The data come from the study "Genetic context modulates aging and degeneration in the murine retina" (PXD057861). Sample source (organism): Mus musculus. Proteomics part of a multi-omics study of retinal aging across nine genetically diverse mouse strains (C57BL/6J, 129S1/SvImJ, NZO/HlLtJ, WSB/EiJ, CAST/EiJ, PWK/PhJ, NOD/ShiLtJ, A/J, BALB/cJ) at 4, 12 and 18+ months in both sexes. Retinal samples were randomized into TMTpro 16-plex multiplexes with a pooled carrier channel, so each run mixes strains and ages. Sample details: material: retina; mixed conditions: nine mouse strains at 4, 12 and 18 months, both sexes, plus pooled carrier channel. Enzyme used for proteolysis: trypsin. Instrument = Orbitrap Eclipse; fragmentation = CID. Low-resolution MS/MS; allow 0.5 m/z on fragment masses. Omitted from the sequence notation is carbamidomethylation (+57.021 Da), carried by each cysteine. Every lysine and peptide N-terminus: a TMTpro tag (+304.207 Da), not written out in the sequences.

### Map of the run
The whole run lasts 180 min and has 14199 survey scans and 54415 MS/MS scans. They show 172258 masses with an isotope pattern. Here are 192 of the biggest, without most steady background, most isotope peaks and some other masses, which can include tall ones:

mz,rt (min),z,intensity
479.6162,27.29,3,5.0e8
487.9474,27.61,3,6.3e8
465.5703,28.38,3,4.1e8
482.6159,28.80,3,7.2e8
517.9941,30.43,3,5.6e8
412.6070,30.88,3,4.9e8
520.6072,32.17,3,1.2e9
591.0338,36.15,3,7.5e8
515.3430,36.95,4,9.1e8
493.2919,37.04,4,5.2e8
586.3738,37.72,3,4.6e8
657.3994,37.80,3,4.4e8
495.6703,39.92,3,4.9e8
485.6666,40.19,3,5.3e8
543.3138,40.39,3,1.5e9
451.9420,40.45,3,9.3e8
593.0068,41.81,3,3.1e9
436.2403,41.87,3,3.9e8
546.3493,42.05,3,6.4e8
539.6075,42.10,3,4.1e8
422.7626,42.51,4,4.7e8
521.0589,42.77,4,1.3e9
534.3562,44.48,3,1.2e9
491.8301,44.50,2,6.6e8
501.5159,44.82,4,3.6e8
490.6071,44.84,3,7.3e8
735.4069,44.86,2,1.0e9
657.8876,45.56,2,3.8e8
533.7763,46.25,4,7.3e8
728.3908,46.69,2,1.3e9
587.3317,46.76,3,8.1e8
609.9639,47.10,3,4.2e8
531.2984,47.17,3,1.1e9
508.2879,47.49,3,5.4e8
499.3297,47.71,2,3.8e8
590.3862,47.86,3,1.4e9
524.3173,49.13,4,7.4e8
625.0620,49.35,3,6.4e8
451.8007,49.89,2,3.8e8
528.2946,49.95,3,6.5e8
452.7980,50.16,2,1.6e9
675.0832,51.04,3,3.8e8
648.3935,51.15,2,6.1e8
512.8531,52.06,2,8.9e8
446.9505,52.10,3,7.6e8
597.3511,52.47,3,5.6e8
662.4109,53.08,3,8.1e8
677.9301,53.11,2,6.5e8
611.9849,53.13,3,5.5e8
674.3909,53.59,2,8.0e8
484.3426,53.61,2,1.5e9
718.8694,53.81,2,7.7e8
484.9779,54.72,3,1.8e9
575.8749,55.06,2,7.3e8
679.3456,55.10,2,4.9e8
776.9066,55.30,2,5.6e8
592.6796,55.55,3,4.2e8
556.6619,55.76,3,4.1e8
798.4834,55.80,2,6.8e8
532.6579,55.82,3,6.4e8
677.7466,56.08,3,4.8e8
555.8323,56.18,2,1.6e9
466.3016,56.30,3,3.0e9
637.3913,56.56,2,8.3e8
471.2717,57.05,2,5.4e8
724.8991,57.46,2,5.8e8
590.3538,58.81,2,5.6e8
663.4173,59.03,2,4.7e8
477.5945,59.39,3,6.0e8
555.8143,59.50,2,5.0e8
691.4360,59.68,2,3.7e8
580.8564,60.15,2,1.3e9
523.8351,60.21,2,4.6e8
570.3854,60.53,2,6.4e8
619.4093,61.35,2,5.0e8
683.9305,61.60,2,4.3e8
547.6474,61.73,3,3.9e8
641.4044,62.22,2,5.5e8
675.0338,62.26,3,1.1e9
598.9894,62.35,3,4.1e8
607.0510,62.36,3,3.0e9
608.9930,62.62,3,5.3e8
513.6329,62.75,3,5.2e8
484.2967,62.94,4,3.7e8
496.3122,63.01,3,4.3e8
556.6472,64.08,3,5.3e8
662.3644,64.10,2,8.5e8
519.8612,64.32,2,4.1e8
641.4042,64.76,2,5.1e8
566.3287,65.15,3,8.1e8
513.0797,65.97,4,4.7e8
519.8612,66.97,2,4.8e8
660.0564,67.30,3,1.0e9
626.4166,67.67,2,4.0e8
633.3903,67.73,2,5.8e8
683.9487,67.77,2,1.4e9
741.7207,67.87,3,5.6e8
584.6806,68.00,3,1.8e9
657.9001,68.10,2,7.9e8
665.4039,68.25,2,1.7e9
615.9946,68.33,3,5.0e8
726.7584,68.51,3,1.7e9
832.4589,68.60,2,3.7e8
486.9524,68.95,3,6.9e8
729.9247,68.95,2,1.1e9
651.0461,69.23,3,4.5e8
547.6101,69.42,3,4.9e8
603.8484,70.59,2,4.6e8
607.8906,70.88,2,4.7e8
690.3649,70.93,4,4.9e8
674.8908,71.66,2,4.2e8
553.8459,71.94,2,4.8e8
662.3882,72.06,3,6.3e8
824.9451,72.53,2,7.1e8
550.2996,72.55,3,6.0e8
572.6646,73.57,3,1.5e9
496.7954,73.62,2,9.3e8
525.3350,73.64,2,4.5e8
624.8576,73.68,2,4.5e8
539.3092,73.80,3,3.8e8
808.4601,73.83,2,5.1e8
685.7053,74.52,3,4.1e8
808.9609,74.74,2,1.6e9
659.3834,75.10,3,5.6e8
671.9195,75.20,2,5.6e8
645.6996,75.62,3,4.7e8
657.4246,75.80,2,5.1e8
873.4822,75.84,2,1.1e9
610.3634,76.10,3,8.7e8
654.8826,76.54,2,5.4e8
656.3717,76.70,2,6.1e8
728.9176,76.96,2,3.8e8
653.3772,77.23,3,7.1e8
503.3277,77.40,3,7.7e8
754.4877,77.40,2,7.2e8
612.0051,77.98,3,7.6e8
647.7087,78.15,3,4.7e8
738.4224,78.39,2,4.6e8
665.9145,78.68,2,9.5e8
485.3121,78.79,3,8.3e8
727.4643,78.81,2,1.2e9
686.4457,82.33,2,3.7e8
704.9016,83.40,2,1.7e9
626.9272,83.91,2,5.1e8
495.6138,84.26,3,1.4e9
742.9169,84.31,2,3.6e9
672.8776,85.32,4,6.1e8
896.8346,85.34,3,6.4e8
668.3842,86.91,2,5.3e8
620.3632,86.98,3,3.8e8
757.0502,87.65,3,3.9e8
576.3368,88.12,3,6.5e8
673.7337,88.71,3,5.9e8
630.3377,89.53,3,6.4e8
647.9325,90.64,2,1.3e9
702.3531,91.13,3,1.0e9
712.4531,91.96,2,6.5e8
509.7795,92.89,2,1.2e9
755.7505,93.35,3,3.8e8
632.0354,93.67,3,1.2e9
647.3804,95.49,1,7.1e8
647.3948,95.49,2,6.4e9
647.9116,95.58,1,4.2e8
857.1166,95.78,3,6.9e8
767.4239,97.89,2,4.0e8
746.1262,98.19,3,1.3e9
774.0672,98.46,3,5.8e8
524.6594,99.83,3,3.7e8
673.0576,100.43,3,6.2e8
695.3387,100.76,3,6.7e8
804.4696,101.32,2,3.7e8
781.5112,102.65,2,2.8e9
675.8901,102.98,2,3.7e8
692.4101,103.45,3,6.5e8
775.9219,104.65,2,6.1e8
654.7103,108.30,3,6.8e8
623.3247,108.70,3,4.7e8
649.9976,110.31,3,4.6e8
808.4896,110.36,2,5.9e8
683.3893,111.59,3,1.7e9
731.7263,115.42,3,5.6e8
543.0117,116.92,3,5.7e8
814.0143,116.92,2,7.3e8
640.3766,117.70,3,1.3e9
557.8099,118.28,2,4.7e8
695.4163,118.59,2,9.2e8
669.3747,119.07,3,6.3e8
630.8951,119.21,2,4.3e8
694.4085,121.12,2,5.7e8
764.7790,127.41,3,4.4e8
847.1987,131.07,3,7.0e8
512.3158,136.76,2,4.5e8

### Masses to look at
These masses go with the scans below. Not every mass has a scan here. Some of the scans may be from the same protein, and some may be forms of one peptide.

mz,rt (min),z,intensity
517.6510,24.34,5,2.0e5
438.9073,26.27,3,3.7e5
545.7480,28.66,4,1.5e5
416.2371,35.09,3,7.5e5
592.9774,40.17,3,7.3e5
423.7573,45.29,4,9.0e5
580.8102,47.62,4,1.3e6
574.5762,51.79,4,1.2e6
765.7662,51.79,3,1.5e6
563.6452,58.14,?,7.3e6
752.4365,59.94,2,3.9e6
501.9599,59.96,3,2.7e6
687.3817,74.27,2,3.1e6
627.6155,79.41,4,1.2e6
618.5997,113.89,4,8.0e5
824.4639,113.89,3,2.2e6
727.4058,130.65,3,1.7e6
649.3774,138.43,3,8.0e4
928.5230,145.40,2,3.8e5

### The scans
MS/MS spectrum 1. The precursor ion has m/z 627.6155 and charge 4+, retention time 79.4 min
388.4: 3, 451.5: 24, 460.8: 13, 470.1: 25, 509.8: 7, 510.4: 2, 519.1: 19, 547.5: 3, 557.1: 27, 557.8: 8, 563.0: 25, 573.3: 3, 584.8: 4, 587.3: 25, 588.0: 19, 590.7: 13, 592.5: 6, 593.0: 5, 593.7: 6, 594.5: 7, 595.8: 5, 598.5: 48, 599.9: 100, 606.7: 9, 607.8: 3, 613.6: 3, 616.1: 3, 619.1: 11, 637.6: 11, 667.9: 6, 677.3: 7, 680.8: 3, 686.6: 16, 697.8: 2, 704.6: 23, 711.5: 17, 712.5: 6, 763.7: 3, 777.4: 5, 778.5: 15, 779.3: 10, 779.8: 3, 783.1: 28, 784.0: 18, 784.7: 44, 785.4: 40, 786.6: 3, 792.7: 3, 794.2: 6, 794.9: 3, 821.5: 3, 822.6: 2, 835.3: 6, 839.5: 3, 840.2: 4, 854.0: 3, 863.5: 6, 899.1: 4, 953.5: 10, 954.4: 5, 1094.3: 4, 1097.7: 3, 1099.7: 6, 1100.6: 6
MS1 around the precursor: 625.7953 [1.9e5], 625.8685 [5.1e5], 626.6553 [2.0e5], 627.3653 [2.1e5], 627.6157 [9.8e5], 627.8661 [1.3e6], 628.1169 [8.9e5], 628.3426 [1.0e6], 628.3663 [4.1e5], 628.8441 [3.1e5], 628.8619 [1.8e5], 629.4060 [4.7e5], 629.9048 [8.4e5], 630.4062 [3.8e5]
Assigned peaks: 451.5 y1 +K; 598.5 y2 +F; 711.5 y3 +L; 839.5 y4 +Q; 953.5 y5 +N; 1100.6 y6 +F; 667.9 y8^2 +PH; 587.3 b4^2; 704.6 b6^2 +PH; 470.1 b6^3; 519.1 b7^3 +F; 557.1 b8^3 +N; 899.1 b9^2 +Q; 599.9 b9^3; 686.6 b11^3 +LF; 821.5 y4-18; 712.5 y3 13C; 954.4 y5 13C
Best match: IYCKPHFNQLFK
Assignment confidence: 99%
Source protein: LIM domain and actin-binding protein 1 (Lima1, Q9ERG0)

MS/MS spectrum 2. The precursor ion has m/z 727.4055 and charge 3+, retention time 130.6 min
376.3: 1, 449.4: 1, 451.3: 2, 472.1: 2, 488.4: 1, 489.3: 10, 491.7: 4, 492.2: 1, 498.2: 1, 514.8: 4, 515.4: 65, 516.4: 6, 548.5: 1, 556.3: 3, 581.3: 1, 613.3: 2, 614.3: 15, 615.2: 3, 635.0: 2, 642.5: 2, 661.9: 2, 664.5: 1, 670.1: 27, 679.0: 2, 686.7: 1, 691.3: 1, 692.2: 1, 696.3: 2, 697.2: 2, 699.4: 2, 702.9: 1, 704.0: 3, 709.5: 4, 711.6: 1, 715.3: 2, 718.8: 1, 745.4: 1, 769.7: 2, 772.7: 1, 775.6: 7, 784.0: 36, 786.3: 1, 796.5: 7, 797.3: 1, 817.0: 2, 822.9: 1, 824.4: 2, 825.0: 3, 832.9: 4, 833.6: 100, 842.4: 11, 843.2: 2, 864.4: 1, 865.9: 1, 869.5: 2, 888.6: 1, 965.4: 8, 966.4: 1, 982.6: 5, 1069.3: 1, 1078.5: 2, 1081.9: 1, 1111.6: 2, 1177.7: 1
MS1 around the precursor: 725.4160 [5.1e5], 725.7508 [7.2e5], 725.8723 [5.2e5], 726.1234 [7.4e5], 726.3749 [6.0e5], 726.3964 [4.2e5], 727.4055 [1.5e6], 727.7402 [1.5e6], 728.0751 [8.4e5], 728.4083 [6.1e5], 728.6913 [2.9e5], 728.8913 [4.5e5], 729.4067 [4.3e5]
Assigned peaks: 515.4 y5; 614.3 y6 +V; 842.4 y8 +DL; 489.3 b2 +AL; 796.5 b5 +PPL; 982.6 b6 +W; 1111.6 b7 +E; 556.3 b7^2; 670.1 b9^2 +NL; 784.0 b11^2 +DL; 833.6 b12^2 +V; 709.5 y7-18; 516.4 y5 13C; 615.2 y6 13C; 797.3 b5 13C; 843.2 y8 13C
Best match: ALPPLWENLDLVPAGDR
Assignment confidence: 99%
Source protein: Carbonic anhydrase 5B, mitochondrial (Ca5b, Q9QZA0)

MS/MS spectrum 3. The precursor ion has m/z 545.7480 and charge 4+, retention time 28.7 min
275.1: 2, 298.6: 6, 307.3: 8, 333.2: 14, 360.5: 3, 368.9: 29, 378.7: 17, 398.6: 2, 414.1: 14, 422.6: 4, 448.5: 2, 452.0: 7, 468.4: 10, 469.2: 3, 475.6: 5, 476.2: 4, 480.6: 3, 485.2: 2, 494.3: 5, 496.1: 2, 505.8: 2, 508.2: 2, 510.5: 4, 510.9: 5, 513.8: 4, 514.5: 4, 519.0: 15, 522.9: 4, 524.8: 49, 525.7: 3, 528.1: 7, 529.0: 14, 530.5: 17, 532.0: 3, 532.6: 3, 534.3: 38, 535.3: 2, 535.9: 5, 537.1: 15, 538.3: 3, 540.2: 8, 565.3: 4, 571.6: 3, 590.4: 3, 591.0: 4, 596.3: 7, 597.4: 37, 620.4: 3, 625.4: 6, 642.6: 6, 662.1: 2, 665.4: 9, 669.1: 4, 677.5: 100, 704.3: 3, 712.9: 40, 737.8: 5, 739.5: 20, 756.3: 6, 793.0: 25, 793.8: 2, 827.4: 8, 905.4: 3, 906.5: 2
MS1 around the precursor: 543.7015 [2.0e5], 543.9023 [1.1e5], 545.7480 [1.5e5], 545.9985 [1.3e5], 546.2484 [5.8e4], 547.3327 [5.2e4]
Assigned peaks: 528.1 y4; 540.2 y9^2; 597.4 y10^2 +N; 677.5 y11^2 +C; 712.9 y12^2 +A; 793.0 y13^2 +C; 529.0 y13^3; 468.4 b1 +Y; 596.3 b2 +Q; 756.3 b3 +C; 378.7 b3^2; 827.4 b4 +A; 414.1 b4^2
Best match: YQCACNPGYHPTHDR
Assignment confidence: 99%
Source protein: Fibrillin-1 (Fbn1, Q61554)

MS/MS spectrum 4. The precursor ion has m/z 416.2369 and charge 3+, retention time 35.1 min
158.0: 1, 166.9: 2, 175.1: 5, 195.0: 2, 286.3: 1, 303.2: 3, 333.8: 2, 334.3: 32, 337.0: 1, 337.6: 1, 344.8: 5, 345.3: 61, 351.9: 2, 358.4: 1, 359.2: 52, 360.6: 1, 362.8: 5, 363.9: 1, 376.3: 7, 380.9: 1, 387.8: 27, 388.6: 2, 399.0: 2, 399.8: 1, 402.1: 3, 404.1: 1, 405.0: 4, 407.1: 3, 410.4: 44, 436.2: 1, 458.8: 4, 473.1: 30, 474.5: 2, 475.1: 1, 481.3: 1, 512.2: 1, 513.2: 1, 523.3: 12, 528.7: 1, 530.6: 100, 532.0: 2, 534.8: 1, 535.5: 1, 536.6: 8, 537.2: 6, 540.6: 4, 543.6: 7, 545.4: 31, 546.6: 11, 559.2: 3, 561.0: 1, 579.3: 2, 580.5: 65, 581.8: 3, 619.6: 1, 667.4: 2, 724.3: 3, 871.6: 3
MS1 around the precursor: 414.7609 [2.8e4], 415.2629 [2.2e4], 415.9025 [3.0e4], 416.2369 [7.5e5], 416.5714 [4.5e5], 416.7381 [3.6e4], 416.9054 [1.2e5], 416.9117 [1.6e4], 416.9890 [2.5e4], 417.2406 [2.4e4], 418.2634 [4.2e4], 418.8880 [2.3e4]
Assigned peaks: 175.1 y1 +R; 303.2 y2 +Q; 334.3 y6^2; 724.3 y7 +G; 362.8 y7^2; 871.6 y8 +F; 376.3 b1 +A; 523.3 b2 +F; 580.5 b3 +G; 359.2 b4^2 +H; 387.8 b5^2 +G; 473.1 b7^2 +GL; 410.4 precursor-18^3
Best match: AFGHGGLQR
Assignment confidence: 99%
Source protein: Protein ELFN1 (Elfn1, Q8C8T7)

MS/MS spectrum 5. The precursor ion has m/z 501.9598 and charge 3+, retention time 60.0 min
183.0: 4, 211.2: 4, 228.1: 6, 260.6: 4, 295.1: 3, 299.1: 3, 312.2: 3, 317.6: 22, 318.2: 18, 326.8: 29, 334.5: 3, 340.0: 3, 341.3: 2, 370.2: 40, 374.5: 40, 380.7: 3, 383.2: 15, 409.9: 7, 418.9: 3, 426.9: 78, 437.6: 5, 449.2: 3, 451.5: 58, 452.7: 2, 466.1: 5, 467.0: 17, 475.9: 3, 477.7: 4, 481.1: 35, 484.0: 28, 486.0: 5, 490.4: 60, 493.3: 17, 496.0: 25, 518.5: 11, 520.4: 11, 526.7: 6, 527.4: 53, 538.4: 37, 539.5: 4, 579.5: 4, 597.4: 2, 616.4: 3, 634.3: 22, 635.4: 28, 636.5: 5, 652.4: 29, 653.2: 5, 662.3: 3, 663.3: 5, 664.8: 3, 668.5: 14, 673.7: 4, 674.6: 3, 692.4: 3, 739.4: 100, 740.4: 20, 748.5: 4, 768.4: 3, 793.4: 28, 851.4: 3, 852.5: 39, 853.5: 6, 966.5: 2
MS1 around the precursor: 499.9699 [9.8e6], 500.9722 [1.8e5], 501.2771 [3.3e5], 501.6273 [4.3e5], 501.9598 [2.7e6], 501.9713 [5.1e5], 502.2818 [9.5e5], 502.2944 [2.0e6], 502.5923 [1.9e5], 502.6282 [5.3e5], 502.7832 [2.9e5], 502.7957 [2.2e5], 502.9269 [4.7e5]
Assigned peaks: 451.5 y1 +K; 538.4 y2 +S; 652.4 y3 +N; 326.8 y3^2; 383.2 y4^2 +L; 418.9 y5^2 +A; 597.4 b2 +YE; 668.5 b3 +A; 739.4 b4 +A; 370.2 b4^2; 852.5 b5 +L; 426.9 b5^2; 966.5 b6 +N; 484.0 b6^2; 527.4 b7^2 +S; 520.4 y2-18; 634.3 y3-18; 635.4 y3-17; 518.5 b7-18^2; 496.0 precursor-18^3; 539.5 y2 13C; 636.5 y3-17 13C; 740.4 b4 13C; 853.5 b5 13C
Best match: YEAALNSK
Assignment confidence: 99%
Source protein: Lamin-B1 (Lmnb1, P14733)

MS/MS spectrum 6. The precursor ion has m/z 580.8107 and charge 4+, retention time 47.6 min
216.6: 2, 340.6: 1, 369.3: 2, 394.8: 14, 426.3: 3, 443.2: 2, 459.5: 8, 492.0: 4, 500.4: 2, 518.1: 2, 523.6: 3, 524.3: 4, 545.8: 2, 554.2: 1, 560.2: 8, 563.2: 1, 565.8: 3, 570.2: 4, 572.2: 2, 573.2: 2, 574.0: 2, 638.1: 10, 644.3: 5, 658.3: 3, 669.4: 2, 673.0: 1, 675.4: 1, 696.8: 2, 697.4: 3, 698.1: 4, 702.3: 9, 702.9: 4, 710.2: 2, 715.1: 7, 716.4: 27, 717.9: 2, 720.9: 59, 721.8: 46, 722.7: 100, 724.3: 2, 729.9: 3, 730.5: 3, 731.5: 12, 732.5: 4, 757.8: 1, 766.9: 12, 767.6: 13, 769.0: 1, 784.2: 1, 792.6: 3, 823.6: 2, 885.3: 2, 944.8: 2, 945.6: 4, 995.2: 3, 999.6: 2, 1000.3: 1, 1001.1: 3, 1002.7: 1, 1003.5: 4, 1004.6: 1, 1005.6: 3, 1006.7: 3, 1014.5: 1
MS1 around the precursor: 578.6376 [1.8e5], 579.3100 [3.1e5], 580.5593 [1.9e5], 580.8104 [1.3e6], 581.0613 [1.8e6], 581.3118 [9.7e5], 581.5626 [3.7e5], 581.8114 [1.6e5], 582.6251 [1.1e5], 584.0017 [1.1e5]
Assigned peaks: 394.8 y6^2; 459.5 y7^2 +E; 792.6 y12^2; 426.3 b2^2 +KN; 492.0 b3^2 +M; 638.1 b5^2 +YE; 702.3 b6^2 +E; 766.9 b7^2 +E; 716.4 b12^3; 658.3 y5-17
Best match: KNMYEEEINETRR
Assignment confidence: 99%
Source protein: Lamin-B1 (Lmnb1, P14733)

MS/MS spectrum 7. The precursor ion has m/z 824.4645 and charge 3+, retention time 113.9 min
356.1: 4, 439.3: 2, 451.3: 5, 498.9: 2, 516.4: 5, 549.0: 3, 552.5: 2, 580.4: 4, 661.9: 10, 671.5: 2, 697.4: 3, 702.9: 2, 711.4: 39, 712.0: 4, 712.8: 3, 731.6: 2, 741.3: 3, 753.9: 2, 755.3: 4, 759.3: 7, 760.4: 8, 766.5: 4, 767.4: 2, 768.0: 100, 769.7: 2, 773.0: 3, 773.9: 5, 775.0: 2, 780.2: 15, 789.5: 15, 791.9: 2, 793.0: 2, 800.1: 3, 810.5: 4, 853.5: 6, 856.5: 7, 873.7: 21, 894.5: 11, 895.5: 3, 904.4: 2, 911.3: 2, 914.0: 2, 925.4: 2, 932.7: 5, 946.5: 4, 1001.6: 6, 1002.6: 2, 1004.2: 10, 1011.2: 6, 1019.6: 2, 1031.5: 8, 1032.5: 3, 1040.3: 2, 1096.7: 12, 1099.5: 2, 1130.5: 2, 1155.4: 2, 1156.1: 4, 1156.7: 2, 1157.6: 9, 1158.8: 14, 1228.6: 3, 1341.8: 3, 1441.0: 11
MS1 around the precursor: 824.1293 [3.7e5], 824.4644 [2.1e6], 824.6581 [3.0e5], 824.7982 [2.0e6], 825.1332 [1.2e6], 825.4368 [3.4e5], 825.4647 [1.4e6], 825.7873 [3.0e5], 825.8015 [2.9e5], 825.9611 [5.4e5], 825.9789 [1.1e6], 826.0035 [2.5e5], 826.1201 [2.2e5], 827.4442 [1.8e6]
Assigned peaks: 451.3 y1 +K; 580.4 y2 +E; 766.5 y3 +W; 894.5 y5 +AG; 1031.5 y6 +H; 516.4 y6^2; 800.1 y11^2; 914.0 y13^2 +DL; 760.4 b4; 873.7 b5 +L; 1228.6 b8 +PEE; 1341.8 b9 +L; 671.5 b9^2; 1441.0 b10 +V; 789.5 b11^2 +H; 853.5 b13^2 +AG; 946.5 b14^2 +W; 1011.2 b15^2 +E; 712.0 b10-18^2; 767.4 y3 13C; 895.5 y5 13C; 1032.5 y6 13C
Best match: LVQDLPEELVHAGWEK
Assignment confidence: 99%
Source protein: mRNA (2'-O-methyladenosine-N(6)-)-methyltransferase (Pcif1, P59114)

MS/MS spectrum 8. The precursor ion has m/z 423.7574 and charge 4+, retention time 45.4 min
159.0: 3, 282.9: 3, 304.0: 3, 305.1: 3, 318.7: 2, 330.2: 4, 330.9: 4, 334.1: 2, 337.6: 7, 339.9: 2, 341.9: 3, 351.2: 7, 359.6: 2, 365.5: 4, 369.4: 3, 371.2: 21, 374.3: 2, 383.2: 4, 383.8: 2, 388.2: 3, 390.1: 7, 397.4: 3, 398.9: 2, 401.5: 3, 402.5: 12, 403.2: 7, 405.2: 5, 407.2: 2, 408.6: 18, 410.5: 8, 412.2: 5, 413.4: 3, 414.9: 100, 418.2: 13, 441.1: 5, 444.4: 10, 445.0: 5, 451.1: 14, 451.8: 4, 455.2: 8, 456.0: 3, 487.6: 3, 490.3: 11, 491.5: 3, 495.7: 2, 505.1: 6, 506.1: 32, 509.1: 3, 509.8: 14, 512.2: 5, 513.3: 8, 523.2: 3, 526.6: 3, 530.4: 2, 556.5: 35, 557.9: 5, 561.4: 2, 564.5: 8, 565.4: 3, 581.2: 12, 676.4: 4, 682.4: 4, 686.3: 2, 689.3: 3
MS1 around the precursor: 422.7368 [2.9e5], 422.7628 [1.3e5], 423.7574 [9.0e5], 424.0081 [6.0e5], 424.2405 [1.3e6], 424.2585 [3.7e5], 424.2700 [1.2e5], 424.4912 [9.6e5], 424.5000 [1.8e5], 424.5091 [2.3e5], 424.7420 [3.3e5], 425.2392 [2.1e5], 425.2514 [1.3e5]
Assigned peaks: 451.1 y1 +K; 455.2 y5^2; 506.1 y6^2 +T; 556.5 y7^2 +T; 418.2 b1 +L; 581.2 b2 +Y; 682.4 b3 +T; 414.9 b8^3
Best match: LYTTAHHLK
Assignment confidence: 99%
Source protein: Zinc finger protein 143 (Znf143, O70230) (or a close relative)

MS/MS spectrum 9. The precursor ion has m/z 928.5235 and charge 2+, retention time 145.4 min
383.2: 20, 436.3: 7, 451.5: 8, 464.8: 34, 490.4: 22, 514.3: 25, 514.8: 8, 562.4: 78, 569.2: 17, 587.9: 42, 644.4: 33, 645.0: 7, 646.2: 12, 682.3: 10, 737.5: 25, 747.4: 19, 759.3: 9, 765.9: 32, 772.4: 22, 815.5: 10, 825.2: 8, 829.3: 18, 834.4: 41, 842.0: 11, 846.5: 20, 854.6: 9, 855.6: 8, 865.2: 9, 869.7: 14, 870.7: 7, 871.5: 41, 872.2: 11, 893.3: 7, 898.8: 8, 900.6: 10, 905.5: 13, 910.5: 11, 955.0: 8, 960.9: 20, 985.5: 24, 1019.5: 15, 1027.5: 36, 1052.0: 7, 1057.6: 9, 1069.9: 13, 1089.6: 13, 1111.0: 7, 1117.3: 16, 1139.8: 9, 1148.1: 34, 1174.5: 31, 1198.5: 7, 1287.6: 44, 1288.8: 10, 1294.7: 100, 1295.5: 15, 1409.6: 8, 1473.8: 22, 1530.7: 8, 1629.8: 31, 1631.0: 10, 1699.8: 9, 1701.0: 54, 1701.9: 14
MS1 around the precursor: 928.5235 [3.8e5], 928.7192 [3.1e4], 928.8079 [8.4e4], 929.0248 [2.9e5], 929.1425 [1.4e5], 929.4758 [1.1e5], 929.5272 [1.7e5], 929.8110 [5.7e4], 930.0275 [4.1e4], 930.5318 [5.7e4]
Assigned peaks: 383.2 y4; 569.2 y5 +W; 682.3 y6 +L; 829.3 y7 +F; 464.8 y8^2 +V; 985.5 y9 +G; 1294.7 y12 +PLV; 1409.6 y13 +D; 562.4 b3 +AAD; 772.4 b5 +PL; 871.5 b6 +V; 1027.5 b8 +GV; 1174.5 b9 +F; 1287.6 b10 +L; 1473.8 b11 +W; 1530.7 b12 +G; 1629.8 b13 +V; 1701.0 b14 +A; 910.5 b7-18; 1288.8 b10 13C; 1295.5 y12 13C; 1701.9 b14 13C
Best match: AADPLVGVFLWGVAH
Assignment confidence: 99%
Source protein: Phosphatidylinositol 5-phosphate 4-kinase type-2 gamma (Pip4k2c, Q91XU3)

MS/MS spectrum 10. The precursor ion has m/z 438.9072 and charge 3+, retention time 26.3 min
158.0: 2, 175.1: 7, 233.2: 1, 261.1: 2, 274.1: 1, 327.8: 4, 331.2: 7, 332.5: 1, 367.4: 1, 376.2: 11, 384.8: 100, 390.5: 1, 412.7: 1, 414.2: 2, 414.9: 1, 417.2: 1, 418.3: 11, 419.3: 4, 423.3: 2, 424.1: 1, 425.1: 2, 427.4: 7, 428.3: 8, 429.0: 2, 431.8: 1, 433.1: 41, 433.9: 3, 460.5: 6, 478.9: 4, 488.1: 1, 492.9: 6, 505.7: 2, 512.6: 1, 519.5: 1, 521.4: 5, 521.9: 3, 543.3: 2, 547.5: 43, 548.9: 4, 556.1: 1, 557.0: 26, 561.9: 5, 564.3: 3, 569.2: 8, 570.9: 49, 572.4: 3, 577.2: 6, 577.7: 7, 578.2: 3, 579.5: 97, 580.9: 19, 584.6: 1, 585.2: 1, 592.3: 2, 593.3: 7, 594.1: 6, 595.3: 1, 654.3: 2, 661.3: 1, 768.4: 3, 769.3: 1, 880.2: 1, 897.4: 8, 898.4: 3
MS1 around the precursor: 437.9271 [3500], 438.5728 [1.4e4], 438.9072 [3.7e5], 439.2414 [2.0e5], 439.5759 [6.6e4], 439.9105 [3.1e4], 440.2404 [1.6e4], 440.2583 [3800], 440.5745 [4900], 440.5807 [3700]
Assigned peaks: 175.1 y1 +R; 654.3 y6; 327.8 y6^2; 768.4 y7 +N; 384.8 y7^2; 897.4 y8 +E; 418.3 b1 +L; 547.5 b2 +E; 428.3 b5^2 +NGH; 570.9 b8^2 +GLD; 376.2 y7-17^2 or y7-18^2; 433.1 precursor-18^3; 419.3 b1 13C; 769.3 y7 13C; 898.4 y8 13C
Best match: LENGHGLDR
Assignment confidence: 95%
Source protein: Protein piccolo (Pclo, Q9QYX7)

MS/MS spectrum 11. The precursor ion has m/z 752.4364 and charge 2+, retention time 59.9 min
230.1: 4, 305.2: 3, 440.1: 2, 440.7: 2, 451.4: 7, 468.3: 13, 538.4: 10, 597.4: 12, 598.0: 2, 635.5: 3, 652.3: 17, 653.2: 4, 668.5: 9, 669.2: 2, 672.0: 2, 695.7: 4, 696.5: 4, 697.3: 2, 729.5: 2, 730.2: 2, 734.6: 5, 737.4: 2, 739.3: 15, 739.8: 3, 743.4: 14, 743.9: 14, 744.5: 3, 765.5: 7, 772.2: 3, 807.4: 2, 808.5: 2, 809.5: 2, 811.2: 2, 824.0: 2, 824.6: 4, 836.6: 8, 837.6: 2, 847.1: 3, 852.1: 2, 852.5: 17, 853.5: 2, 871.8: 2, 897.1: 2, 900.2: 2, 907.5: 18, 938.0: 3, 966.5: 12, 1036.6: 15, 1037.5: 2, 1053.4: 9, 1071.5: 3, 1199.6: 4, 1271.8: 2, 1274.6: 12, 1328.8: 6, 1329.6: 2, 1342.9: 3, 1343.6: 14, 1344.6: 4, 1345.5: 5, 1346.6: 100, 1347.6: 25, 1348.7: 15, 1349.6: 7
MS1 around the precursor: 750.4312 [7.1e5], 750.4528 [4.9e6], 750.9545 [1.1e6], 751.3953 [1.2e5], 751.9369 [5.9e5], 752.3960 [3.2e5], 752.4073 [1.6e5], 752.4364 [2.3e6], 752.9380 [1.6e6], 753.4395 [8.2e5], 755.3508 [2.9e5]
Same neutral mass as scan 5, in a different charge state and at about the same time. Recurring here: that scan's b2, b3, b4, b5, b6, y1, y2 and y3.
Assigned peaks: 451.4 y1 +K; 538.4 y2 +S; 652.3 y3 +N; 765.5 y4 +L; 836.6 y5 +A; 907.5 y6 +A; 1036.6 y7 +E; 468.3 b1 +Y; 597.4 b2 +E; 668.5 b3 +A; 739.3 b4 +A; 852.5 b5 +L; 966.5 b6 +N; 1053.4 b7 +S; 635.5 y3-17; 824.6 a5; 743.4 precursor-18^2; 653.2 y3 13C; 837.6 y5 13C; 853.5 b5 13C; 1037.5 y7 13C
Best match: YEAALNSK
Assignment confidence: 99%
Source protein: Lamin-B1 (Lmnb1, P14733)

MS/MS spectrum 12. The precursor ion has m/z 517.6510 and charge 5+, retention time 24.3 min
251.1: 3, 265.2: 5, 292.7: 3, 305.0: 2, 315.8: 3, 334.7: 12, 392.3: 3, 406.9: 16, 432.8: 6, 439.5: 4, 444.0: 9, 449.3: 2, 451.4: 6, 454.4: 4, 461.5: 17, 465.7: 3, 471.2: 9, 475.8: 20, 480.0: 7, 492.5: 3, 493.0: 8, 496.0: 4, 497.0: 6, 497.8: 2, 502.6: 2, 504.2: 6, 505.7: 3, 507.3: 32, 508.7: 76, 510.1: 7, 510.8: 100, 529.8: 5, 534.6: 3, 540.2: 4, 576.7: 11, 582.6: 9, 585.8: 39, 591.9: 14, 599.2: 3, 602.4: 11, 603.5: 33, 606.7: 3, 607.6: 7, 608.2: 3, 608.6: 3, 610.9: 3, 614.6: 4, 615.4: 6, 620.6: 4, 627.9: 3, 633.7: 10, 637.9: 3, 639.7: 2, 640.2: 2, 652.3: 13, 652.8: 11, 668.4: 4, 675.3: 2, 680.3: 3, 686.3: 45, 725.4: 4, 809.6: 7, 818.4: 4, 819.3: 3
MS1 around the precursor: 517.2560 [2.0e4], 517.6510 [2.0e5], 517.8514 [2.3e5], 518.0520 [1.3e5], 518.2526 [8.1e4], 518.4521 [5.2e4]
Assigned peaks: 451.4 y1 +K; 508.7 y2 +G; 668.4 y3 +C; 334.7 y3^2; 725.4 y4 +G; 510.8 y10^3; 686.3 y15^3; 392.3 b1 +S; 591.9 b12^3; 602.4 a3; 406.9 y5^2 or b8^3; 633.7 y13^3 or b14-18^3
Best match: SHTGDRPYQCEHSGCGK
Assignment confidence: 99%
Source protein: Zinc finger protein 143 (Znf143, O70230)

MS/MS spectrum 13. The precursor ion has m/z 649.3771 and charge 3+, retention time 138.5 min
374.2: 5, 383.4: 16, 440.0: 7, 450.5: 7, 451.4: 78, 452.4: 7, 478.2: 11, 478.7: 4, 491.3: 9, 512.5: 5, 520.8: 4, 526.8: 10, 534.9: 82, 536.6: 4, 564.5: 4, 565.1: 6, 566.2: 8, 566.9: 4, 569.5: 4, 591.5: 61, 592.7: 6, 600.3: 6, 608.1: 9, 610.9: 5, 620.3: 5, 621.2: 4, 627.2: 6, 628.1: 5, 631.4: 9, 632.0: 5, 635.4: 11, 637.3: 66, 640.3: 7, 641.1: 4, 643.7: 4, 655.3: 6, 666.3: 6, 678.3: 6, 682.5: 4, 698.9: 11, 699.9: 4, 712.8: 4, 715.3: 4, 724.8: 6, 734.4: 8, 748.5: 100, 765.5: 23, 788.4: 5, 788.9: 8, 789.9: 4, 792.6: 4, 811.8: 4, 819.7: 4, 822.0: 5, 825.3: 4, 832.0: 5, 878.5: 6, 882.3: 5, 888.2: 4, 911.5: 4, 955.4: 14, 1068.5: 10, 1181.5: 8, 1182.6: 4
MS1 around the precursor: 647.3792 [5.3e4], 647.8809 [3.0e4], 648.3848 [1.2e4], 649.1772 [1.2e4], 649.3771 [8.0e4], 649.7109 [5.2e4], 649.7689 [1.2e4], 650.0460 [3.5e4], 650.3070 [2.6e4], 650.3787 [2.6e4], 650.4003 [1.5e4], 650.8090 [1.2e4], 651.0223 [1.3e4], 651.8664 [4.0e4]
Assigned peaks: 451.4 y1 +K; 637.3 y2 +W; 765.5 y3 +Q; 383.4 y3^2; 878.5 y4 +L; 491.3 b1 +W; 955.4 b5; 478.2 b5^2; 1068.5 b6 +I; 534.9 b6^2; 1181.5 b7 +L; 591.5 b7^2; 748.5 b9^2 +QW; 452.4 y1 13C; 1182.6 b7 13C
Best match: WPGFYILQWK
Assignment confidence: 99%
Source protein: SEC14-like protein 1 (Sec14l1, A8Y5H7)

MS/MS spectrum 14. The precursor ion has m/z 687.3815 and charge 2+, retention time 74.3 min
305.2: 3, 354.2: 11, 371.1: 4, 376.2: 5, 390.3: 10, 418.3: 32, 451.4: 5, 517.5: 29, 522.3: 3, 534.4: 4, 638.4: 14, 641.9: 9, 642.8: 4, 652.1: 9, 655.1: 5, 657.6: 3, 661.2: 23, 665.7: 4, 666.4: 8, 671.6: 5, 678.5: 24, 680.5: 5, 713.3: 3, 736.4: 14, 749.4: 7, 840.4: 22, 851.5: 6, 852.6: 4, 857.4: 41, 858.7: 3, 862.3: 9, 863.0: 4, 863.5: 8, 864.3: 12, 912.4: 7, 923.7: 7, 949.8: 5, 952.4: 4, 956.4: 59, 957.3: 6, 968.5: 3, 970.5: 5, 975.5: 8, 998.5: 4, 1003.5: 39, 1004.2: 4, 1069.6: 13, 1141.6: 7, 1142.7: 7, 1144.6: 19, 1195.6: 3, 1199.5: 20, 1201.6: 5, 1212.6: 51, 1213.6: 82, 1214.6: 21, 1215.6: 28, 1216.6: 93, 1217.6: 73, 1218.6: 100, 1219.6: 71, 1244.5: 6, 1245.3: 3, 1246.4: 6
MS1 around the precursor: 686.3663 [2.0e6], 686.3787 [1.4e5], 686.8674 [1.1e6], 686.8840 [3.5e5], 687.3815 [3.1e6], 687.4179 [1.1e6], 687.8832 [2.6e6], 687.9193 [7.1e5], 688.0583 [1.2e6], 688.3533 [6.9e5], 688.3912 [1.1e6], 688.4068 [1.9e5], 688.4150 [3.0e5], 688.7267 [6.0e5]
Assigned peaks: 371.1 y3 +PVR; 534.4 y4 +Y; 857.4 y6 +YC; 956.4 y7 +V; 418.3 b1 +L; 517.5 b2 +V; 680.5 b3 +Y; 840.4 b4 +C; 1003.5 b5 +Y; 1199.5 b7 +PV; 354.2 y3-17; 390.3 a1; 975.5 a5; 678.5 precursor-18^2; 957.3 y7 13C
Best match: LVYCYPVR
Assignment confidence: 98%
Source protein: mRNA (2'-O-methyladenosine-N(6)-)-methyltransferase (Pcif1, P59114)

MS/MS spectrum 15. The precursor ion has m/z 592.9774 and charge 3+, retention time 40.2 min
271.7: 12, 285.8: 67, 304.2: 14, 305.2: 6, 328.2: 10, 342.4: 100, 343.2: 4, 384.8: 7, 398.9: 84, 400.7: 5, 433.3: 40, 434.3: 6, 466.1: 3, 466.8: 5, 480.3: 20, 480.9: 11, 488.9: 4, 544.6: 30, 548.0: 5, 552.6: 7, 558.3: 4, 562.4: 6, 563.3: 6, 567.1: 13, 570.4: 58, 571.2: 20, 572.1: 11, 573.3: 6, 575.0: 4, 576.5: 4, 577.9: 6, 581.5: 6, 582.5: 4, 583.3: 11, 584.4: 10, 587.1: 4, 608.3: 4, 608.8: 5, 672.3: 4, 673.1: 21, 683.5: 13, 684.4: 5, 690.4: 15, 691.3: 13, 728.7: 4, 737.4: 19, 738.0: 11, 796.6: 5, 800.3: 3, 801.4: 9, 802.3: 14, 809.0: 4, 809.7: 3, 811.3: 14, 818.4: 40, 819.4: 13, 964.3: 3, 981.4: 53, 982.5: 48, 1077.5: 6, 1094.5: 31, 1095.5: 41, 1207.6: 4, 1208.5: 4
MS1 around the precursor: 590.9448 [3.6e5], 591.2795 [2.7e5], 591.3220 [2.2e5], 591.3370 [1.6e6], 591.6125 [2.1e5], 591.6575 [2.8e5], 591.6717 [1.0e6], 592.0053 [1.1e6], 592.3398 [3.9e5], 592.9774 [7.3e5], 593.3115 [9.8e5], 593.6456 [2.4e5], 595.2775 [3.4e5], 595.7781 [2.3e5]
Assigned peaks: 304.2 y2 +ER; 562.4 y4 +EE; 690.4 y5 +Q; 818.4 y6 +Q; 981.4 y7 +Y; 1094.5 y8 +L; 548.0 y8^2; 1207.6 y9 +L; 570.4 b2 +QH; 285.8 b2^2; 683.5 b3 +L; 342.4 b3^2; 796.6 b4 +L; 398.9 b4^2; 480.3 b5^2 +Y; 544.6 b6^2 +Q; 608.3 b7^2 +Q; 737.4 b9^2 +EE; 802.3 b10^2 +E; 801.4 y6-17; 400.7 y6-18^2; 1077.5 y8-17; 433.3 y3 or b1; 673.1 b8^2 or y10^2; 571.2 b2 13C; 684.4 b3 13C; 819.4 y6 13C; 1208.5 y9 13C
Best match: QHLLYQQEEER
Assignment confidence: 99%
Source protein: Protein piccolo (Pclo, Q9QYX7)

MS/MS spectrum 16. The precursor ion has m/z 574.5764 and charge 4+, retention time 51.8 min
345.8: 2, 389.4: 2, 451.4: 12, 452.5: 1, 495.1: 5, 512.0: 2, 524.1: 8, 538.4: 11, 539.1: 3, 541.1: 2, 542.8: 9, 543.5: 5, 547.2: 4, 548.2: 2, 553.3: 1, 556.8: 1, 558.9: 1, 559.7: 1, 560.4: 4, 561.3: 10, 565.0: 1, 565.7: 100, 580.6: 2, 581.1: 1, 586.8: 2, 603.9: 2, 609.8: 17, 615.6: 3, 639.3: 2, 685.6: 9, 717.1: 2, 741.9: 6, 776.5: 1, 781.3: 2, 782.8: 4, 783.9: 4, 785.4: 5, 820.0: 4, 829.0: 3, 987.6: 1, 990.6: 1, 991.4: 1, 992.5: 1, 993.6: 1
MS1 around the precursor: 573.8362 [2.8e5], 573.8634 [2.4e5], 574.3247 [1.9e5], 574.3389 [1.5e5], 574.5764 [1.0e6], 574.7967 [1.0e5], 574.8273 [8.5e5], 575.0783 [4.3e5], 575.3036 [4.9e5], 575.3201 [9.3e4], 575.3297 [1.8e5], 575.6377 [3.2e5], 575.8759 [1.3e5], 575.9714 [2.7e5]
Assigned peaks: 451.4 y1 +K; 538.4 y2 +S; 639.3 y3 +T; 615.6 y9^2; 685.6 b7^2; 741.9 b8^2 +L; 785.4 b9^2 +S; 829.0 b10^2 +S; 820.0 b10-18^2; 452.5 y1 13C
Best match: KVDDSSELSSTSK
Assignment confidence: 99%
Source protein: Medium-wave-sensitive opsin 1 (Opn1mw, O35599)

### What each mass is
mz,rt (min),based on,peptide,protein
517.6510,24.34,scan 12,SHTGDRPYQCEHSGCGK,Znf143
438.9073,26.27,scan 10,LENGHGLDR,Pclo
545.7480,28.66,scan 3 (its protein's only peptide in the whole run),YQCACNPGYHPTHDR,Fbn1 (rests on one peptide)
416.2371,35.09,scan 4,AFGHGGLQR,Elfn1
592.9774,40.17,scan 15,QHLLYQQEEER,Pclo
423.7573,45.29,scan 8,LYTTAHHLK,Znf143 (or a close relative)
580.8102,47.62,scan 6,KNMYEEEINETRR,Lmnb1
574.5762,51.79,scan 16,KVDDSSELSSTSK,Opn1mw
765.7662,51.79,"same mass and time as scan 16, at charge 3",KVDDSSELSSTSK,Opn1mw
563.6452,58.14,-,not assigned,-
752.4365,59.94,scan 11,YEAALNSK,Lmnb1
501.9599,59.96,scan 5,YEAALNSK,Lmnb1
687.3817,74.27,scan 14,LVYCYPVR,Pcif1
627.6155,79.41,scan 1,IYCKPHFNQLFK,Lima1
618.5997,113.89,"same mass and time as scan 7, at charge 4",LVQDLPEELVHAGWEK,Pcif1
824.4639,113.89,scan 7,LVQDLPEELVHAGWEK,Pcif1
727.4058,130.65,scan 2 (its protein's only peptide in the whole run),ALPPLWENLDLVPAGDR,Ca5b (rests on one peptide)
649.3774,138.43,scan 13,WPGFYILQWK,Sec14l1
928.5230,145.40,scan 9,AADPLVGVFLWGVAH,Pip4k2c

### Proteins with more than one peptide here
- Scans 5, 6 and 11: 2 peptides of Lamin-B1 (Lmnb1, P14733). These scans cover residues 139-146 and 210-222 of its 588 residues.
- Scans 7 and 14: 2 peptides of mRNA (2'-O-methyladenosine-N(6)-)-methyltransferase (Pcif1, P59114). These scans cover residues 36-51 and 400-407 of its 706 residues.
- Scans 8 and 12: 2 peptides of Zinc finger protein 143 (Znf143, O70230). These scans cover residues 247-255 and 260-276 of its 638 residues. 1 of the peptides could also come from a close relative.
- Scans 10 and 15: 2 peptides of Protein piccolo (Pclo, Q9QYX7). These scans cover residues 3194-3204 and 4381-4389 of its 5068 residues.